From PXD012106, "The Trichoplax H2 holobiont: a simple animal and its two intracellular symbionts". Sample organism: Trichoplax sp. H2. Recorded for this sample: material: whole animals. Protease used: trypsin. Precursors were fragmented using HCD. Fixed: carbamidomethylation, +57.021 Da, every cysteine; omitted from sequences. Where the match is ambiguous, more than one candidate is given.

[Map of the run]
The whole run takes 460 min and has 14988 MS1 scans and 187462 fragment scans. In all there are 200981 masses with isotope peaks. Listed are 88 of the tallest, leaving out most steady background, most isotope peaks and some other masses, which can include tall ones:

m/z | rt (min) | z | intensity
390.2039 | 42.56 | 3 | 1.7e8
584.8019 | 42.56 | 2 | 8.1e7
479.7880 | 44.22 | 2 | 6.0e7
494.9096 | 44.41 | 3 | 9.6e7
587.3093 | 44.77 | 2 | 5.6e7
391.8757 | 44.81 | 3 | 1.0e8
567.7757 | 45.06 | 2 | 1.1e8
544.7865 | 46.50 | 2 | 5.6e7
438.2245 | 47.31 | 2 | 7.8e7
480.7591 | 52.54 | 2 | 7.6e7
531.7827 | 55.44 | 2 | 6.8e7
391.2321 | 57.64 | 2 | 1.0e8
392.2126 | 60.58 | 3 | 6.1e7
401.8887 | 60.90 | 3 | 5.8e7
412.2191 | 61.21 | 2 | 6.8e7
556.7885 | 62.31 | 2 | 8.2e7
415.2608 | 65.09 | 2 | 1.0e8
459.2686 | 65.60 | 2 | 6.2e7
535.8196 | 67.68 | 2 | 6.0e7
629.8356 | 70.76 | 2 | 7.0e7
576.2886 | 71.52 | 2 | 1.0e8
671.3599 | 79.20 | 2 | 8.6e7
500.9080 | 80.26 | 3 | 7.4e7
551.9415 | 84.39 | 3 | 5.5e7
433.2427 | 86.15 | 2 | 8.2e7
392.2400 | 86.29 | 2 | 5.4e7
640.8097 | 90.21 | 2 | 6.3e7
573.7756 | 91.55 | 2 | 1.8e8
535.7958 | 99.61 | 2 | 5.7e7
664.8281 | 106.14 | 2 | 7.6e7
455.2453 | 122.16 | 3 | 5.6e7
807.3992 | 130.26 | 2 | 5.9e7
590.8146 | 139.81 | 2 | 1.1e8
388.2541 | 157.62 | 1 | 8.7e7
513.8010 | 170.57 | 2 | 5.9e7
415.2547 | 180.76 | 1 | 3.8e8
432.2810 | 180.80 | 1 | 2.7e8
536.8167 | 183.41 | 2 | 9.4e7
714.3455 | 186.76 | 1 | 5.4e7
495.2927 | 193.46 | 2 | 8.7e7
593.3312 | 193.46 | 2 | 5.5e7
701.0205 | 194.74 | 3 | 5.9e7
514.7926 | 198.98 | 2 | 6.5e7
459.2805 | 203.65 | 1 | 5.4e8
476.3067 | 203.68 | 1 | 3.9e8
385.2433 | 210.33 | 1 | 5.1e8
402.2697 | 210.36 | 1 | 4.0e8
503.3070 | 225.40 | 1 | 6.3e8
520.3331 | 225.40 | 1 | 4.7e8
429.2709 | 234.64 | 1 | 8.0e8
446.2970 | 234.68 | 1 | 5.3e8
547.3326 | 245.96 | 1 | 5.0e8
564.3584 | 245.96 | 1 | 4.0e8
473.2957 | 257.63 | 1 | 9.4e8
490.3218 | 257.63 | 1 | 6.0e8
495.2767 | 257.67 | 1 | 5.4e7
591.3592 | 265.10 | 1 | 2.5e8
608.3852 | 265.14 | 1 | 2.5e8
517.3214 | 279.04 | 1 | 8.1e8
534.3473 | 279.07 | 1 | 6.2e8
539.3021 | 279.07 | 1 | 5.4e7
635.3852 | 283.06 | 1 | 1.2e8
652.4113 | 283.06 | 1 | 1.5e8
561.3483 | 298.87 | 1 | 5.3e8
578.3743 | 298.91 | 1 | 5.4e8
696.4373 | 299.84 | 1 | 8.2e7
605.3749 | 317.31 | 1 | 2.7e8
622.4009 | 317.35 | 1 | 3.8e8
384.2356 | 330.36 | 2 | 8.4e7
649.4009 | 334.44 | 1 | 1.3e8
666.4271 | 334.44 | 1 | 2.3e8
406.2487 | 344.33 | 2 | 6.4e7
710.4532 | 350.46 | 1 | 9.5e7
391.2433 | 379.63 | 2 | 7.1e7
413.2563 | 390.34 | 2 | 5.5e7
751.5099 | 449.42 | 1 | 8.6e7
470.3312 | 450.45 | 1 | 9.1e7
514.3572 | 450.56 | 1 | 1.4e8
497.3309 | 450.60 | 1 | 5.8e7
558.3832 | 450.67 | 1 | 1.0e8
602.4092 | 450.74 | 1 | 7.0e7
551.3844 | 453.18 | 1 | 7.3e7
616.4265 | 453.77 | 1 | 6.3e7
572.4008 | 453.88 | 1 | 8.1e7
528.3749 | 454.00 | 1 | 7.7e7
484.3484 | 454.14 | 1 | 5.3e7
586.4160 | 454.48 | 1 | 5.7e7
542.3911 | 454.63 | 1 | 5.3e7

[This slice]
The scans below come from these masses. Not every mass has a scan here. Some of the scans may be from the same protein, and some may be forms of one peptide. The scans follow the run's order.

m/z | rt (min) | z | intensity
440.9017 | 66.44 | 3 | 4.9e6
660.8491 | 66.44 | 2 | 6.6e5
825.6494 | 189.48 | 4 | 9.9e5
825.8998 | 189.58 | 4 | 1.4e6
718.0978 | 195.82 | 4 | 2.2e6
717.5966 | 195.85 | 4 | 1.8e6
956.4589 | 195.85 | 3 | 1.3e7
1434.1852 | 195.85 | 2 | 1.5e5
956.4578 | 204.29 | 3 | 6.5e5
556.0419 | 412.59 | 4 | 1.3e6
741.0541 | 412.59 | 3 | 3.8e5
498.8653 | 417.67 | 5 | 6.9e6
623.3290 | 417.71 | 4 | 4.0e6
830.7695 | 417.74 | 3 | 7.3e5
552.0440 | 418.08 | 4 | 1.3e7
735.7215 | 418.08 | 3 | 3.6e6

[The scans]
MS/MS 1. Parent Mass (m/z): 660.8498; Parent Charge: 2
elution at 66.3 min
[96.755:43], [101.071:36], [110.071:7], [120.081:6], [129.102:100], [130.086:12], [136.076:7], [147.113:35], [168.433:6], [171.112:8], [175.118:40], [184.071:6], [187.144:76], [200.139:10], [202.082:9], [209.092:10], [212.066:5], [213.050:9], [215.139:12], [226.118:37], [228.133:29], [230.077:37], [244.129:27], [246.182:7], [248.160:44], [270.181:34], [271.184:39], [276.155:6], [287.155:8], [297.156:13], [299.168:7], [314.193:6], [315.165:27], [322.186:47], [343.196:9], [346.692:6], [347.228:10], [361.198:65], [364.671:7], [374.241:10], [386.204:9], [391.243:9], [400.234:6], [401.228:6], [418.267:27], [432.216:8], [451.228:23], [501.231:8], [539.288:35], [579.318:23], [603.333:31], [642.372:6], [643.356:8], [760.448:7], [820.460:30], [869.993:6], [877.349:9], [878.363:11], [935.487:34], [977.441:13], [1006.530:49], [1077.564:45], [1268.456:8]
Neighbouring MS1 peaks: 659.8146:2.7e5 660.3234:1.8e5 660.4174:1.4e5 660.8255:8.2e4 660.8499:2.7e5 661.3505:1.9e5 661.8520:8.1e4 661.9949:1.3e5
Putative peptide: DKAADQLKEFR
Certainty: almost certain
Fragment ions:
101.071: imm Q
120.081: imm F
175.118: y(1)
226.118: b(2)-H2O
244.129: b(2)
297.156: b(3)-H2O
315.165: b(3)
322.186: y(2)
386.204: b(4)
451.228: y(3)
501.231: b(5)
539.288: y(9)(2+)
579.318: y(4)
603.333: y(10)(2+)
820.460: y(6)
935.487: y(7)
1006.530: y(8)
1077.564: y(9)

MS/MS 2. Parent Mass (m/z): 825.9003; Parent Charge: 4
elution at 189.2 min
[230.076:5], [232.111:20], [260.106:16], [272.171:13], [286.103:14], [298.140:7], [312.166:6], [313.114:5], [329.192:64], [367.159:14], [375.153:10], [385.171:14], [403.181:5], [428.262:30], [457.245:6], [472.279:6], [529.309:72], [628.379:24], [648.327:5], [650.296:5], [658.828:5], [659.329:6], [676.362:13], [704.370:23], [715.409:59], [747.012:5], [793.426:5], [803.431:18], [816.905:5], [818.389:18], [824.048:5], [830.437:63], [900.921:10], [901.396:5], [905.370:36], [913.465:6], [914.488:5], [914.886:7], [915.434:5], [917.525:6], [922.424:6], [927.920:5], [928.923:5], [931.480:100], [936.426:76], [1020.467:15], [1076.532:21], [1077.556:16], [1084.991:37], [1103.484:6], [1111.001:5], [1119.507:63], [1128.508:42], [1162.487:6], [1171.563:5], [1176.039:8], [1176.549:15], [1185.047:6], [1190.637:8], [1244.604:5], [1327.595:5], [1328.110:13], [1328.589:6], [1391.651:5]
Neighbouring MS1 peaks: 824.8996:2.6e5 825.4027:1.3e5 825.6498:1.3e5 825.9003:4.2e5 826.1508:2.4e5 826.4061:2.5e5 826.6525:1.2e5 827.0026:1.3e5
Putative peptide: EFRENNDPTTLTTSHGAPAESITDSVTVGPR as its M+1 isotope
Certainty: almost certain
Fragment ions:
230.076: int. ND
272.171: y(2)
298.140: int. PAE
312.166: y(3)-NH3
329.192: y(3)
385.171: int. PAES
403.181: int. TDSV
428.262: y(4)
457.245: y(9)-H2O(2+)
529.309: y(5)
628.379: y(6)
650.296: b(11)-H2O(2+)
715.409: y(7)
824.048: b(23)(3+)
830.437: y(8)
900.921: b(16)(2+)
905.370: b(7)
913.465: y(9)-H2O
927.920: b(17)-NH3(2+)
931.480: y(9)
936.426: b(17)(2+)
1020.467: b(19)(2+)
1084.991: b(20)(2+)
1103.484: b(9)
1119.507: b(21)-H2O(2+)
1128.508: b(21)(2+)
1176.039: b(22)-H2O(2+)
1176.549: b(22)-NH3(2+)
1185.047: b(22)(2+)
1327.595: b(25)-H2O(2+)

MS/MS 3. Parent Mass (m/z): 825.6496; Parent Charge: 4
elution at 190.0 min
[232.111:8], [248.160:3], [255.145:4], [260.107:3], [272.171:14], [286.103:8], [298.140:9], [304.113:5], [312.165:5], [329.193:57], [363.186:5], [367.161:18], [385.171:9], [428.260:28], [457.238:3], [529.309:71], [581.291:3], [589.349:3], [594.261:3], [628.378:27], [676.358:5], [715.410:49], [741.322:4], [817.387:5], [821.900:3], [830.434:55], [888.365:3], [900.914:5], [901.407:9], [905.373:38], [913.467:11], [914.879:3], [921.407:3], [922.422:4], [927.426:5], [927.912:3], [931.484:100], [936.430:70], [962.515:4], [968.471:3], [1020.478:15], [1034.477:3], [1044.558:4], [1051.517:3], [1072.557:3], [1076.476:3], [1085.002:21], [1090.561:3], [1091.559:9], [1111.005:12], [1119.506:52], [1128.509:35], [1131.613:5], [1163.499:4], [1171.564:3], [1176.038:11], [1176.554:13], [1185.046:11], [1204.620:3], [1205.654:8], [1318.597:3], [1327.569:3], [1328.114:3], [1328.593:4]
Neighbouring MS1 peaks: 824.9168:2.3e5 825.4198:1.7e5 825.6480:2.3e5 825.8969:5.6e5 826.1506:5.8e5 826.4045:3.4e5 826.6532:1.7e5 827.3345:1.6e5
Putative peptide: EFRENNDPTTLTTSHGAPAESITDSVTVGPR
Certainty: highly likely
Fragment ions:
255.145: y(2)-NH3
272.171: y(2)
286.103: int. TDS-H2O
298.140: int. PAE
304.113: int. TDS
312.165: y(3)-NH3
329.193: y(3)
385.171: int. PAES
428.260: y(4)
457.238: y(9)-H2O(2+)
529.309: y(5)
594.261: b(10)-NH3(2+)
628.378: y(6)
715.410: y(7)
830.434: y(8)
900.914: b(16)(2+)
905.373: b(7)
913.467: y(9)-H2O
927.426: b(17)-H2O(2+)
927.912: b(17)-NH3(2+)
931.484: y(9)
936.430: b(17)(2+)
1020.478: b(19)(2+)
1044.558: y(10)
1076.476: b(20)-NH3(2+)
1085.002: b(20)(2+)
1090.561: y(22)-NH3(2+)
1119.506: b(21)-H2O(2+)
1128.509: b(21)(2+)
1131.613: y(11)
1176.038: b(22)-H2O(2+)
1176.554: b(22)-NH3(2+)
1185.046: b(22)(2+)
1328.114: b(25)-NH3(2+)

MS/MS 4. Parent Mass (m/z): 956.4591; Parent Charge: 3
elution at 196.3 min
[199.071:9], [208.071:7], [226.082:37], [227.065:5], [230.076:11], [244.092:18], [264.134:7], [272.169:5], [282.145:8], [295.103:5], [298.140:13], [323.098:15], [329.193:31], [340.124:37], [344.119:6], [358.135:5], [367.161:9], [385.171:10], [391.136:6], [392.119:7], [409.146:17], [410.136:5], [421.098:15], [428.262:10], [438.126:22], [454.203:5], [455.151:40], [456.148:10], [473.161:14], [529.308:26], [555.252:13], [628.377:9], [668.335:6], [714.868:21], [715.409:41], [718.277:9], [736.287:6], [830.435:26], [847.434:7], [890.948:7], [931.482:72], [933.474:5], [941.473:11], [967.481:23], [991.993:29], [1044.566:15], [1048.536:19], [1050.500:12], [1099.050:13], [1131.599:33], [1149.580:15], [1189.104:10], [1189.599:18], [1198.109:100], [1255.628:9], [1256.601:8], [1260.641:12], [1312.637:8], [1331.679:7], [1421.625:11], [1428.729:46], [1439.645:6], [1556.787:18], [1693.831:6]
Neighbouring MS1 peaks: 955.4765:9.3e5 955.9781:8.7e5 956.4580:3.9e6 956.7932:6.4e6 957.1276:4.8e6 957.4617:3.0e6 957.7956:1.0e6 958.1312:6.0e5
Relative to scan 3, the neutral mass is about 432.21 Da lighter. Recurring here: that scan's y(4), y(5), y(6), y(7), y(8), y(9), y(10) and y(11). Moved by the same mass: that scan's b(7) to 473.161 (b(4) here).
Putative peptide: ENNDPTTLTTSHGAPAESITDSVTVGPR
Certainty: almost certain
Fragment ions:
226.082: b(2)-H2O
227.065: b(2)-NH3
230.076: int. ND
244.092: b(2)
272.169: y(2)
298.140: int. PAE
329.193: y(3)
340.124: b(3)-H2O
344.119: int. NND
358.135: b(3)
385.171: int. PAES
428.262: y(4)
455.151: b(4)-H2O
473.161: b(4)
529.308: y(5)
628.377: y(6)
714.868: y(14)(2+)
715.409: y(7)
830.435: y(8)
847.434: y(17)(2+)
890.948: y(18)(2+)
931.482: y(9)
941.473: y(19)(2+)
991.993: y(20)(2+)
1044.566: y(10)
1048.536: y(21)(2+)
1099.050: y(22)(2+)
1131.599: y(11)
1149.580: y(23)(2+)
1189.104: y(24)-H2O(2+)
1189.599: y(24)-NH3(2+)
1198.109: y(24)(2+)
1255.628: y(25)(2+)
1260.641: y(12)
1312.637: y(26)(2+)
1331.679: y(13)
1421.625: b(14)-H2O
1428.729: y(14)
1439.645: b(14)
1556.787: y(16)

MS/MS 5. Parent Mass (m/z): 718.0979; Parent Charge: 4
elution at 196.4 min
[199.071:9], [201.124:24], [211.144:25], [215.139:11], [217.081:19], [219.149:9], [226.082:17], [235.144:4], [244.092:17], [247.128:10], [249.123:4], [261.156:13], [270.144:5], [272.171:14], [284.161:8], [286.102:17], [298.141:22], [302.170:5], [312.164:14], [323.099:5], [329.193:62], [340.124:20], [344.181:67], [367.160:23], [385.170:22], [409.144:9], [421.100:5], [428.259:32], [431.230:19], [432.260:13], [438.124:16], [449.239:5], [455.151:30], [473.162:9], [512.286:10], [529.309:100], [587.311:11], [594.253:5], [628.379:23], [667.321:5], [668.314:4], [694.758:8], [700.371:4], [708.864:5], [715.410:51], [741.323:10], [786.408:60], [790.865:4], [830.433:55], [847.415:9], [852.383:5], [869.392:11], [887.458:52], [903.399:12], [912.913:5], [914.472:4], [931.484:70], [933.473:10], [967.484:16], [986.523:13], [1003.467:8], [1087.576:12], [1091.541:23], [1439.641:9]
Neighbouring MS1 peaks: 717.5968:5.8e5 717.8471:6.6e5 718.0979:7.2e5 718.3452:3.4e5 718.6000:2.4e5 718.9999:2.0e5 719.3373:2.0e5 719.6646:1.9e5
Putative peptide: ENNDPTTLTTSHGAPAESITDSVTVGPR as its M+2 isotope
Certainty: highly likely
Fragment ions:
199.071: int. ES-H2O
201.124: int. SI
215.139: int. TL
217.081: int. ES
226.082: b(2)-H2O
244.092: b(2)
272.171: y(2)
284.161: int. SIT-H2O
298.141: int. PAE
302.170: int. SIT
312.164: y(3)-NH3
329.193: y(3)
340.124: b(3)-H2O
385.170: int. PAES
428.259: y(4)
455.151: b(4)-H2O
473.162: b(4)
512.286: y(5)-NH3
529.309: y(5)
628.379: y(6)
715.410: y(7)
830.433: y(8)
903.399: b(18)-H2O(2+)
931.484: y(9)
1439.641: b(14)

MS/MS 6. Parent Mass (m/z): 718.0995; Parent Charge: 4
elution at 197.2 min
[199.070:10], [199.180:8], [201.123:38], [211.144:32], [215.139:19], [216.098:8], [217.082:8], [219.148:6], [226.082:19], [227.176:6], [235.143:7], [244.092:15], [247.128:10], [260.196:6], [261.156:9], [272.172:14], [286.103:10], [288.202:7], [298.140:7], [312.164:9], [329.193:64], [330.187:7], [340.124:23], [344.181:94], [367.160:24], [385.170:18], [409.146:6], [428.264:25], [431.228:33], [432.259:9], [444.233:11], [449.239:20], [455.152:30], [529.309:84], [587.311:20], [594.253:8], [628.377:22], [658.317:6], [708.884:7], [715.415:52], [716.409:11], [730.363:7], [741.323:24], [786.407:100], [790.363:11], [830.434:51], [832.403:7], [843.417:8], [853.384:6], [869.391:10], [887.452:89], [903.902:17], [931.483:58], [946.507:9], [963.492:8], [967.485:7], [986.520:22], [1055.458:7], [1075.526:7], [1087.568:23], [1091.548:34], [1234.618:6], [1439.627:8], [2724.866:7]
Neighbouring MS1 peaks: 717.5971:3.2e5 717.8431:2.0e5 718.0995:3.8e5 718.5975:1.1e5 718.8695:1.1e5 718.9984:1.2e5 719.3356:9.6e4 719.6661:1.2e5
Putative peptide: ENNDPTTLTTSHGAPAESITDSVTVGPR as its M+2 isotope
Certainty: highly likely
Fragment ions:
216.098: a(2)
226.082: b(2)-H2O
244.092: b(2)
272.172: y(2)
298.140: int. PAE
312.164: y(3)-NH3
329.193: y(3)
340.124: b(3)-H2O
385.170: int. PAES
428.264: y(4)
455.152: b(4)-H2O
529.309: y(5)
628.377: y(6)
715.415: y(7)
830.434: y(8)
931.483: y(9)
1439.627: b(14)

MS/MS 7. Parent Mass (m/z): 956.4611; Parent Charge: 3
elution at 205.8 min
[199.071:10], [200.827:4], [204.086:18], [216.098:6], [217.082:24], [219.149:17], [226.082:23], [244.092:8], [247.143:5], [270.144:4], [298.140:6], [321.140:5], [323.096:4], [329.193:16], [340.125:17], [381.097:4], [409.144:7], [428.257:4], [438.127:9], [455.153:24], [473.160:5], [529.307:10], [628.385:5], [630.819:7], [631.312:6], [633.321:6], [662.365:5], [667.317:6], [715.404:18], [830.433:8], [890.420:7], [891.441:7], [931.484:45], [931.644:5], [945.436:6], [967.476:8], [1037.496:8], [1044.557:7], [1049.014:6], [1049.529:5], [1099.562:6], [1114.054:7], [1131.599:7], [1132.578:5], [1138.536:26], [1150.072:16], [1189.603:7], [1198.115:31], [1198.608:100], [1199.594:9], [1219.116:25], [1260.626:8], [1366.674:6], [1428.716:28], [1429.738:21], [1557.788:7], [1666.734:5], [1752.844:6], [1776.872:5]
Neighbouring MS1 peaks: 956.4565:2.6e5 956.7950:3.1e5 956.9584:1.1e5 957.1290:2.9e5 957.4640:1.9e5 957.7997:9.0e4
The same precursor as scan 4, but 10 min later. Recurring here: that scan's y(7), y(8), y(9), y(10), y(11), y(12), y(14) and y(24)(2+).
Putative peptide: ENNDPTTLTTSHGAPAESITDSVTVGPR
Certainty: highly likely
Fragment ions:
216.098: a(2)
226.082: b(2)-H2O
244.092: b(2)
298.140: int. PAE
329.193: y(3)
340.125: b(3)-H2O
428.257: y(4)
455.153: b(4)-H2O
473.160: b(4)
529.307: y(5)
628.385: y(6)
630.819: y(12)(2+)
715.404: y(7)
830.433: y(8)
931.484: y(9)
1044.557: y(10)
1131.599: y(11)
1189.603: y(24)-NH3(2+)
1198.115: y(24)(2+)
1260.626: y(12)
1428.716: y(14)

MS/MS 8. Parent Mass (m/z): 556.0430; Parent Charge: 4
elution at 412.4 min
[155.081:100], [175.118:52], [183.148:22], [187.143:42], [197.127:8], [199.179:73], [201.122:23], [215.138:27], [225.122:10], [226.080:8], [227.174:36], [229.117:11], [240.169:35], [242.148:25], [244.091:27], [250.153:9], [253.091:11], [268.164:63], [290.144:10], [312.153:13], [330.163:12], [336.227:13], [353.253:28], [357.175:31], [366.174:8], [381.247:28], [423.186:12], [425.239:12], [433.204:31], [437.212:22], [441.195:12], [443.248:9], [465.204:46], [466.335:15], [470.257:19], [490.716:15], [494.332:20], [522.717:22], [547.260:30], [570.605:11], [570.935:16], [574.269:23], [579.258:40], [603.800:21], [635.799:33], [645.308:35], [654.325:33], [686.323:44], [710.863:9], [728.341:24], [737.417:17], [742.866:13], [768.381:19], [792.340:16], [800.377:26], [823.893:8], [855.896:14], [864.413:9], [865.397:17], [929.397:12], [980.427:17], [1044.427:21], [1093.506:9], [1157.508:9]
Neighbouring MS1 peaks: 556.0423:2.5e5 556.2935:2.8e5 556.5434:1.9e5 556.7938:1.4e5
Putative peptide: GPILLQDITLIDHM[Oxidation]AHFDR
Certainty: almost certain
Fragment ions:
155.081: b(2)
175.118: y(1)
187.143: int. IT-CO
197.127: int. IT-H2O
199.179: int. IL-CO
201.122: int. DI-CO
215.138: int. IT
227.174: int. IL
229.117: int. DI
240.169: a(3)
242.148: int. LQ
244.091: int. QD
250.153: b(3)-H2O
253.091: int. DH
268.164: b(3)
290.144: y(2)
312.153: int. DIT-H2O
330.163: int. DIT
353.253: a(4)
357.175: int. LQD
366.174: int. IDH
381.247: b(4)
433.204: y(7)-CH4SO(2+)
437.212: y(3)
443.248: int. DITL
465.204: y(7)(2+)
466.335: a(5)
470.257: int. LLQD
490.716: y(8)-CH4SO(2+)
494.332: b(5)
522.717: y(8)(2+)
547.260: y(9)-CH4SO(2+)
574.269: y(4)
579.258: y(9)(2+)
603.800: y(10)-CH4SO(2+)
635.799: y(10)(2+)
645.308: y(5)
654.325: y(11)-CH4SO(2+)
686.323: y(11)(2+)
710.863: y(12)-CH4SO(2+)
728.341: y(6)-CH4SO
737.417: b(7)
742.866: y(12)(2+)
768.381: y(13)-CH4SO(2+)
792.340: y(6)
800.377: y(13)(2+)
855.896: y(14)-NH3(2+)
864.413: y(14)(2+)
865.397: y(7)-CH4SO
929.397: y(7)
980.427: y(8)-CH4SO
1044.427: y(8)
1093.506: y(9)-CH4SO
1157.508: y(9)

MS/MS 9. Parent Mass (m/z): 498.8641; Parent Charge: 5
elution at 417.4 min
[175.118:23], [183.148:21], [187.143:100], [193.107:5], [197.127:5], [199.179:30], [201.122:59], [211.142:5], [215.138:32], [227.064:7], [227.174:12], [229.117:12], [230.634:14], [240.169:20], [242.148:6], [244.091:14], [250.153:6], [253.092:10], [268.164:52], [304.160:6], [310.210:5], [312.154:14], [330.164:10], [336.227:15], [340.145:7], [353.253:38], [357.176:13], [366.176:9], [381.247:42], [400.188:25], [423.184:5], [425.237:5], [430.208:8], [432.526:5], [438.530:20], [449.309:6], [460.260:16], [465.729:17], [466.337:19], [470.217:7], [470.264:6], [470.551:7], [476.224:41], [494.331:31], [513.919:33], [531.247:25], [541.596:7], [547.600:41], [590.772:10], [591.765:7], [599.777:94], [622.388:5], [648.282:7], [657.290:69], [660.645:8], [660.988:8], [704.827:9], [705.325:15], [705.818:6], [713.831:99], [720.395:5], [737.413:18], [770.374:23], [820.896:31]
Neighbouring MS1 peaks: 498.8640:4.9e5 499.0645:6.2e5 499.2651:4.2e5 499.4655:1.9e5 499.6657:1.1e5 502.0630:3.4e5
Against scan 8, the neutral mass is about 269.14 Da heavier. The peaks in common include that scan's b(3), b(4), b(5), b(7) and y(1). Moved by the same mass, divided by the ion's charge: scan 8's y(7)(2+) to 599.777 (y(9)(2+) here), y(8)(2+) to 657.290 (y(10)(2+) here), y(9)(2+) to 713.831 (y(11)(2+) here), y(10)(2+) to 770.374 (y(12)(2+) here), y(11)(2+) to 820.896 (y(13)(2+) here).
Putative peptide: GPILLQDITLIDHMAHFDRER
Certainty: almost certain
Fragment ions:
175.118: y(1)
183.148: int. PI-CO
187.143: int. IT-CO
197.127: int. IT-H2O
199.179: int. IL-CO
201.122: int. DI-CO
211.142: int. PI
215.138: int. IT
227.174: int. IL
229.117: int. DI
230.634: y(3)(2+)
240.169: a(3)
242.148: int. LQ
244.091: int. QD
250.153: b(3)-H2O
253.092: int. DH
268.164: b(3)
304.160: y(2)
312.154: int. DIT-H2O
330.164: int. DIT
353.253: a(4)
357.176: int. LQD
366.176: int. IDH
381.247: b(4)
400.188: y(9)(3+)
430.208: y(6)(2+)
438.530: y(10)(3+)
460.260: y(3)
465.729: y(7)(2+)
466.337: a(5)
476.224: y(11)(3+)
494.331: b(5)
513.919: y(12)(3+)
531.247: y(8)(2+)
547.600: y(13)(3+)
590.772: y(9)-H2O(2+)
599.777: y(9)(2+)
622.388: b(6)
648.282: y(10)-H2O(2+)
657.290: y(10)(2+)
704.827: y(11)-H2O(2+)
705.325: y(5)-NH3
713.831: y(11)(2+)
720.395: b(7)-NH3
737.413: b(7)
770.374: y(12)(2+)
820.896: y(13)(2+)

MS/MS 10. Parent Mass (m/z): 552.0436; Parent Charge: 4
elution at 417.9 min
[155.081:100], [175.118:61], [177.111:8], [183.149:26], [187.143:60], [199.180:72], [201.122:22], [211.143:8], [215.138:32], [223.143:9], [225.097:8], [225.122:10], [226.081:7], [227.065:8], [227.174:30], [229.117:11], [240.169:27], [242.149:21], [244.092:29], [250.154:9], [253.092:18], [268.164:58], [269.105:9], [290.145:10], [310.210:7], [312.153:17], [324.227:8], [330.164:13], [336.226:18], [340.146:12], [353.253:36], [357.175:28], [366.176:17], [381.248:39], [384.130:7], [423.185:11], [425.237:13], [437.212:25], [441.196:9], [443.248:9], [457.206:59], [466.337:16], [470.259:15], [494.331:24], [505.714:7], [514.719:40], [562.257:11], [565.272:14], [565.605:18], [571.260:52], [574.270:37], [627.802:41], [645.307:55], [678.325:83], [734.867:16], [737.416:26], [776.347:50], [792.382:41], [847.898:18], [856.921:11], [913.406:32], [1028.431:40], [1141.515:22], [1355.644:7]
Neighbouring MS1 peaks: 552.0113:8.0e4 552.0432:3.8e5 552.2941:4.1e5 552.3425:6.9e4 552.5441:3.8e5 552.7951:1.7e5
Compared with scan 8, the neutral mass is about 16.00 Da lighter. Recurring here: that scan's b(4), b(5), b(7), y(1), y(2), y(3), y(4) and y(5). Moved by the same mass, divided by the ion's charge: scan 8's y(6) to 776.347, y(7) to 913.406, y(7)(2+) to 457.206, y(8) to 1028.431, y(8)(2+) to 514.719.
Putative peptide: GPILLQDITLIDHMAHFDR
Certainty: almost certain
Fragment ions:
155.081: b(2)
175.118: y(1)
183.149: int. PI-CO
187.143: int. IT-CO
199.180: int. IL-CO
201.122: int. DI-CO
211.143: int. PI
215.138: int. IT
225.097: int. DH-CO
227.174: int. IL
229.117: int. DI
240.169: a(3)
242.149: int. LQ
244.092: int. QD
250.154: b(3)-H2O
253.092: int. DH
268.164: b(3)
269.105: int. HM
290.145: y(2)
312.153: int. DIT-H2O
324.227: int. PIL
330.164: int. DIT
353.253: a(4)
357.175: int. LQD
366.176: int. IDH
381.248: b(4)
384.130: int. DHM
437.212: y(3)
443.248: int. DITL
457.206: y(7)(2+)
466.337: a(5)
470.259: int. LLQD
494.331: b(5)
505.714: y(8)-H2O(2+)
514.719: y(8)(2+)
562.257: y(9)-H2O(2+)
571.260: y(9)(2+)
574.270: y(4)
627.802: y(10)(2+)
645.307: y(5)
678.325: y(11)(2+)
734.867: y(12)(2+)
737.416: b(7)
776.347: y(6)
792.382: y(13)(2+)
847.898: y(14)-NH3(2+)
913.406: y(7)
1028.431: y(8)
1141.515: y(9)
1355.644: y(11)

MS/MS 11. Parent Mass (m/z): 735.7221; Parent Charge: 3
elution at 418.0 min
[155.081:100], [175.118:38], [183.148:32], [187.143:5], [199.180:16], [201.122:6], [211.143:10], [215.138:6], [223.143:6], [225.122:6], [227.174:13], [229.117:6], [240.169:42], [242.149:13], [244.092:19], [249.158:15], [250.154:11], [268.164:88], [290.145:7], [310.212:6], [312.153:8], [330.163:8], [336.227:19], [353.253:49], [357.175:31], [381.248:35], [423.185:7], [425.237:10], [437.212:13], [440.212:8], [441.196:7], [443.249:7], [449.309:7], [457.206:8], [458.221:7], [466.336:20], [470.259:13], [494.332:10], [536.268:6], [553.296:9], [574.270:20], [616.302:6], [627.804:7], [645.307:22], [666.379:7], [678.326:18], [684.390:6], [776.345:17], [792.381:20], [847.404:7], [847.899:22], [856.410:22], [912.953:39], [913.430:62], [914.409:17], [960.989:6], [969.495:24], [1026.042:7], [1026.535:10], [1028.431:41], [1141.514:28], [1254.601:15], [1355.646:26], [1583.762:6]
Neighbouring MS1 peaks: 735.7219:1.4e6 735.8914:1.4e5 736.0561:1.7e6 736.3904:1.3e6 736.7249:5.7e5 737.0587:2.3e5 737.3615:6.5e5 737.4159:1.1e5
Same neutral mass as scan 10, at another charge and at about the same time. The peaks in common include scan 10's y(6), y(7)(2+), y(8), y(9), y(10)(2+), y(11), y(11)(2+) and y(13)(2+).
Putative peptide: GPILLQDITLIDHMAHFDR
Certainty: almost certain
Fragment ions:
155.081: b(2)
175.118: y(1)
183.148: int. PI-CO
187.143: int. IT-CO
199.180: int. IL-CO
201.122: int. DI-CO
211.143: int. PI
215.138: int. IT
227.174: int. IL
229.117: int. DI
240.169: a(3)
242.149: int. LQ
244.092: int. QD
250.154: b(3)-H2O
268.164: b(3)
290.145: y(2)
312.153: int. DIT-H2O
330.163: int. DIT
353.253: a(4)
357.175: int. LQD
381.248: b(4)
437.212: y(3)
443.249: int. DITL
457.206: y(7)(2+)
458.221: int. QDIT
466.336: a(5)
470.259: int. LLQD
494.332: b(5)
574.270: y(4)
627.804: y(10)(2+)
645.307: y(5)
678.326: y(11)(2+)
776.345: y(6)
792.381: y(13)(2+)
847.404: y(14)-H2O(2+)
847.899: y(14)-NH3(2+)
856.410: y(14)(2+)
912.953: y(15)(2+)
960.989: y(16)-NH3(2+)
969.495: y(16)(2+)
1026.042: y(17)(2+)
1026.535: y(17)(2+) M+1
1028.431: y(8)
1141.514: y(9)
1254.601: y(10)
1355.646: y(11)
1583.762: y(13)

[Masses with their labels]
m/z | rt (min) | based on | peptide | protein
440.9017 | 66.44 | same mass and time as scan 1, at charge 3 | DKAADQLKEFR | Catalase (B3SC13)
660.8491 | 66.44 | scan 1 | DKAADQLKEFR | Catalase (B3SC13)
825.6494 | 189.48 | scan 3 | EFRENNDPTTLTTSHGAPAESITDSVTVGPR | Catalase (B3SC13)
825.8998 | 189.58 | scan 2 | EFRENNDPTTLTTSHGAPAESITDSVTVGPR as its M+1 isotope | Catalase (B3SC13)
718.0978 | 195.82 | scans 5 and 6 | ENNDPTTLTTSHGAPAESITDSVTVGPR as its M+2 isotope | Catalase (B3SC13)
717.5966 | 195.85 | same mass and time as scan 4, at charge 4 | ENNDPTTLTTSHGAPAESITDSVTVGPR | Catalase (B3SC13)
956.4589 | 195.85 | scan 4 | ENNDPTTLTTSHGAPAESITDSVTVGPR | Catalase (B3SC13)
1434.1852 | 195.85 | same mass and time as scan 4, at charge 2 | ENNDPTTLTTSHGAPAESITDSVTVGPR | Catalase (B3SC13)
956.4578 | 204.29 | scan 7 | ENNDPTTLTTSHGAPAESITDSVTVGPR | Catalase (B3SC13)
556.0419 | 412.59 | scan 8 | GPILLQDITLIDHM[Oxidation]AHFDR | Catalase (B3SC13)
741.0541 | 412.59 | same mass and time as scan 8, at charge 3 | GPILLQDITLIDHM[Oxidation]AHFDR | Catalase (B3SC13)
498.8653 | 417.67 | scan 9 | GPILLQDITLIDHMAHFDRER | Catalase (B3SC13)
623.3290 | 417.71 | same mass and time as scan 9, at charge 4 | GPILLQDITLIDHMAHFDRER | Catalase (B3SC13)
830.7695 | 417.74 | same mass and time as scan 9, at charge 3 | GPILLQDITLIDHMAHFDRER | Catalase (B3SC13)
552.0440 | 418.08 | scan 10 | GPILLQDITLIDHMAHFDR | Catalase (B3SC13)
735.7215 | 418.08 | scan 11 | GPILLQDITLIDHMAHFDR | Catalase (B3SC13)

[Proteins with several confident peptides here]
- Scans 1, 2, 3, 4, 5, 6, 7, 8, 9, 10 and 11: 5 peptides of Catalase (TRIADDRAFT_63434, B3SC13, Trichoplax adhaerens). These scans cover residues 7-66 of its 506 residues.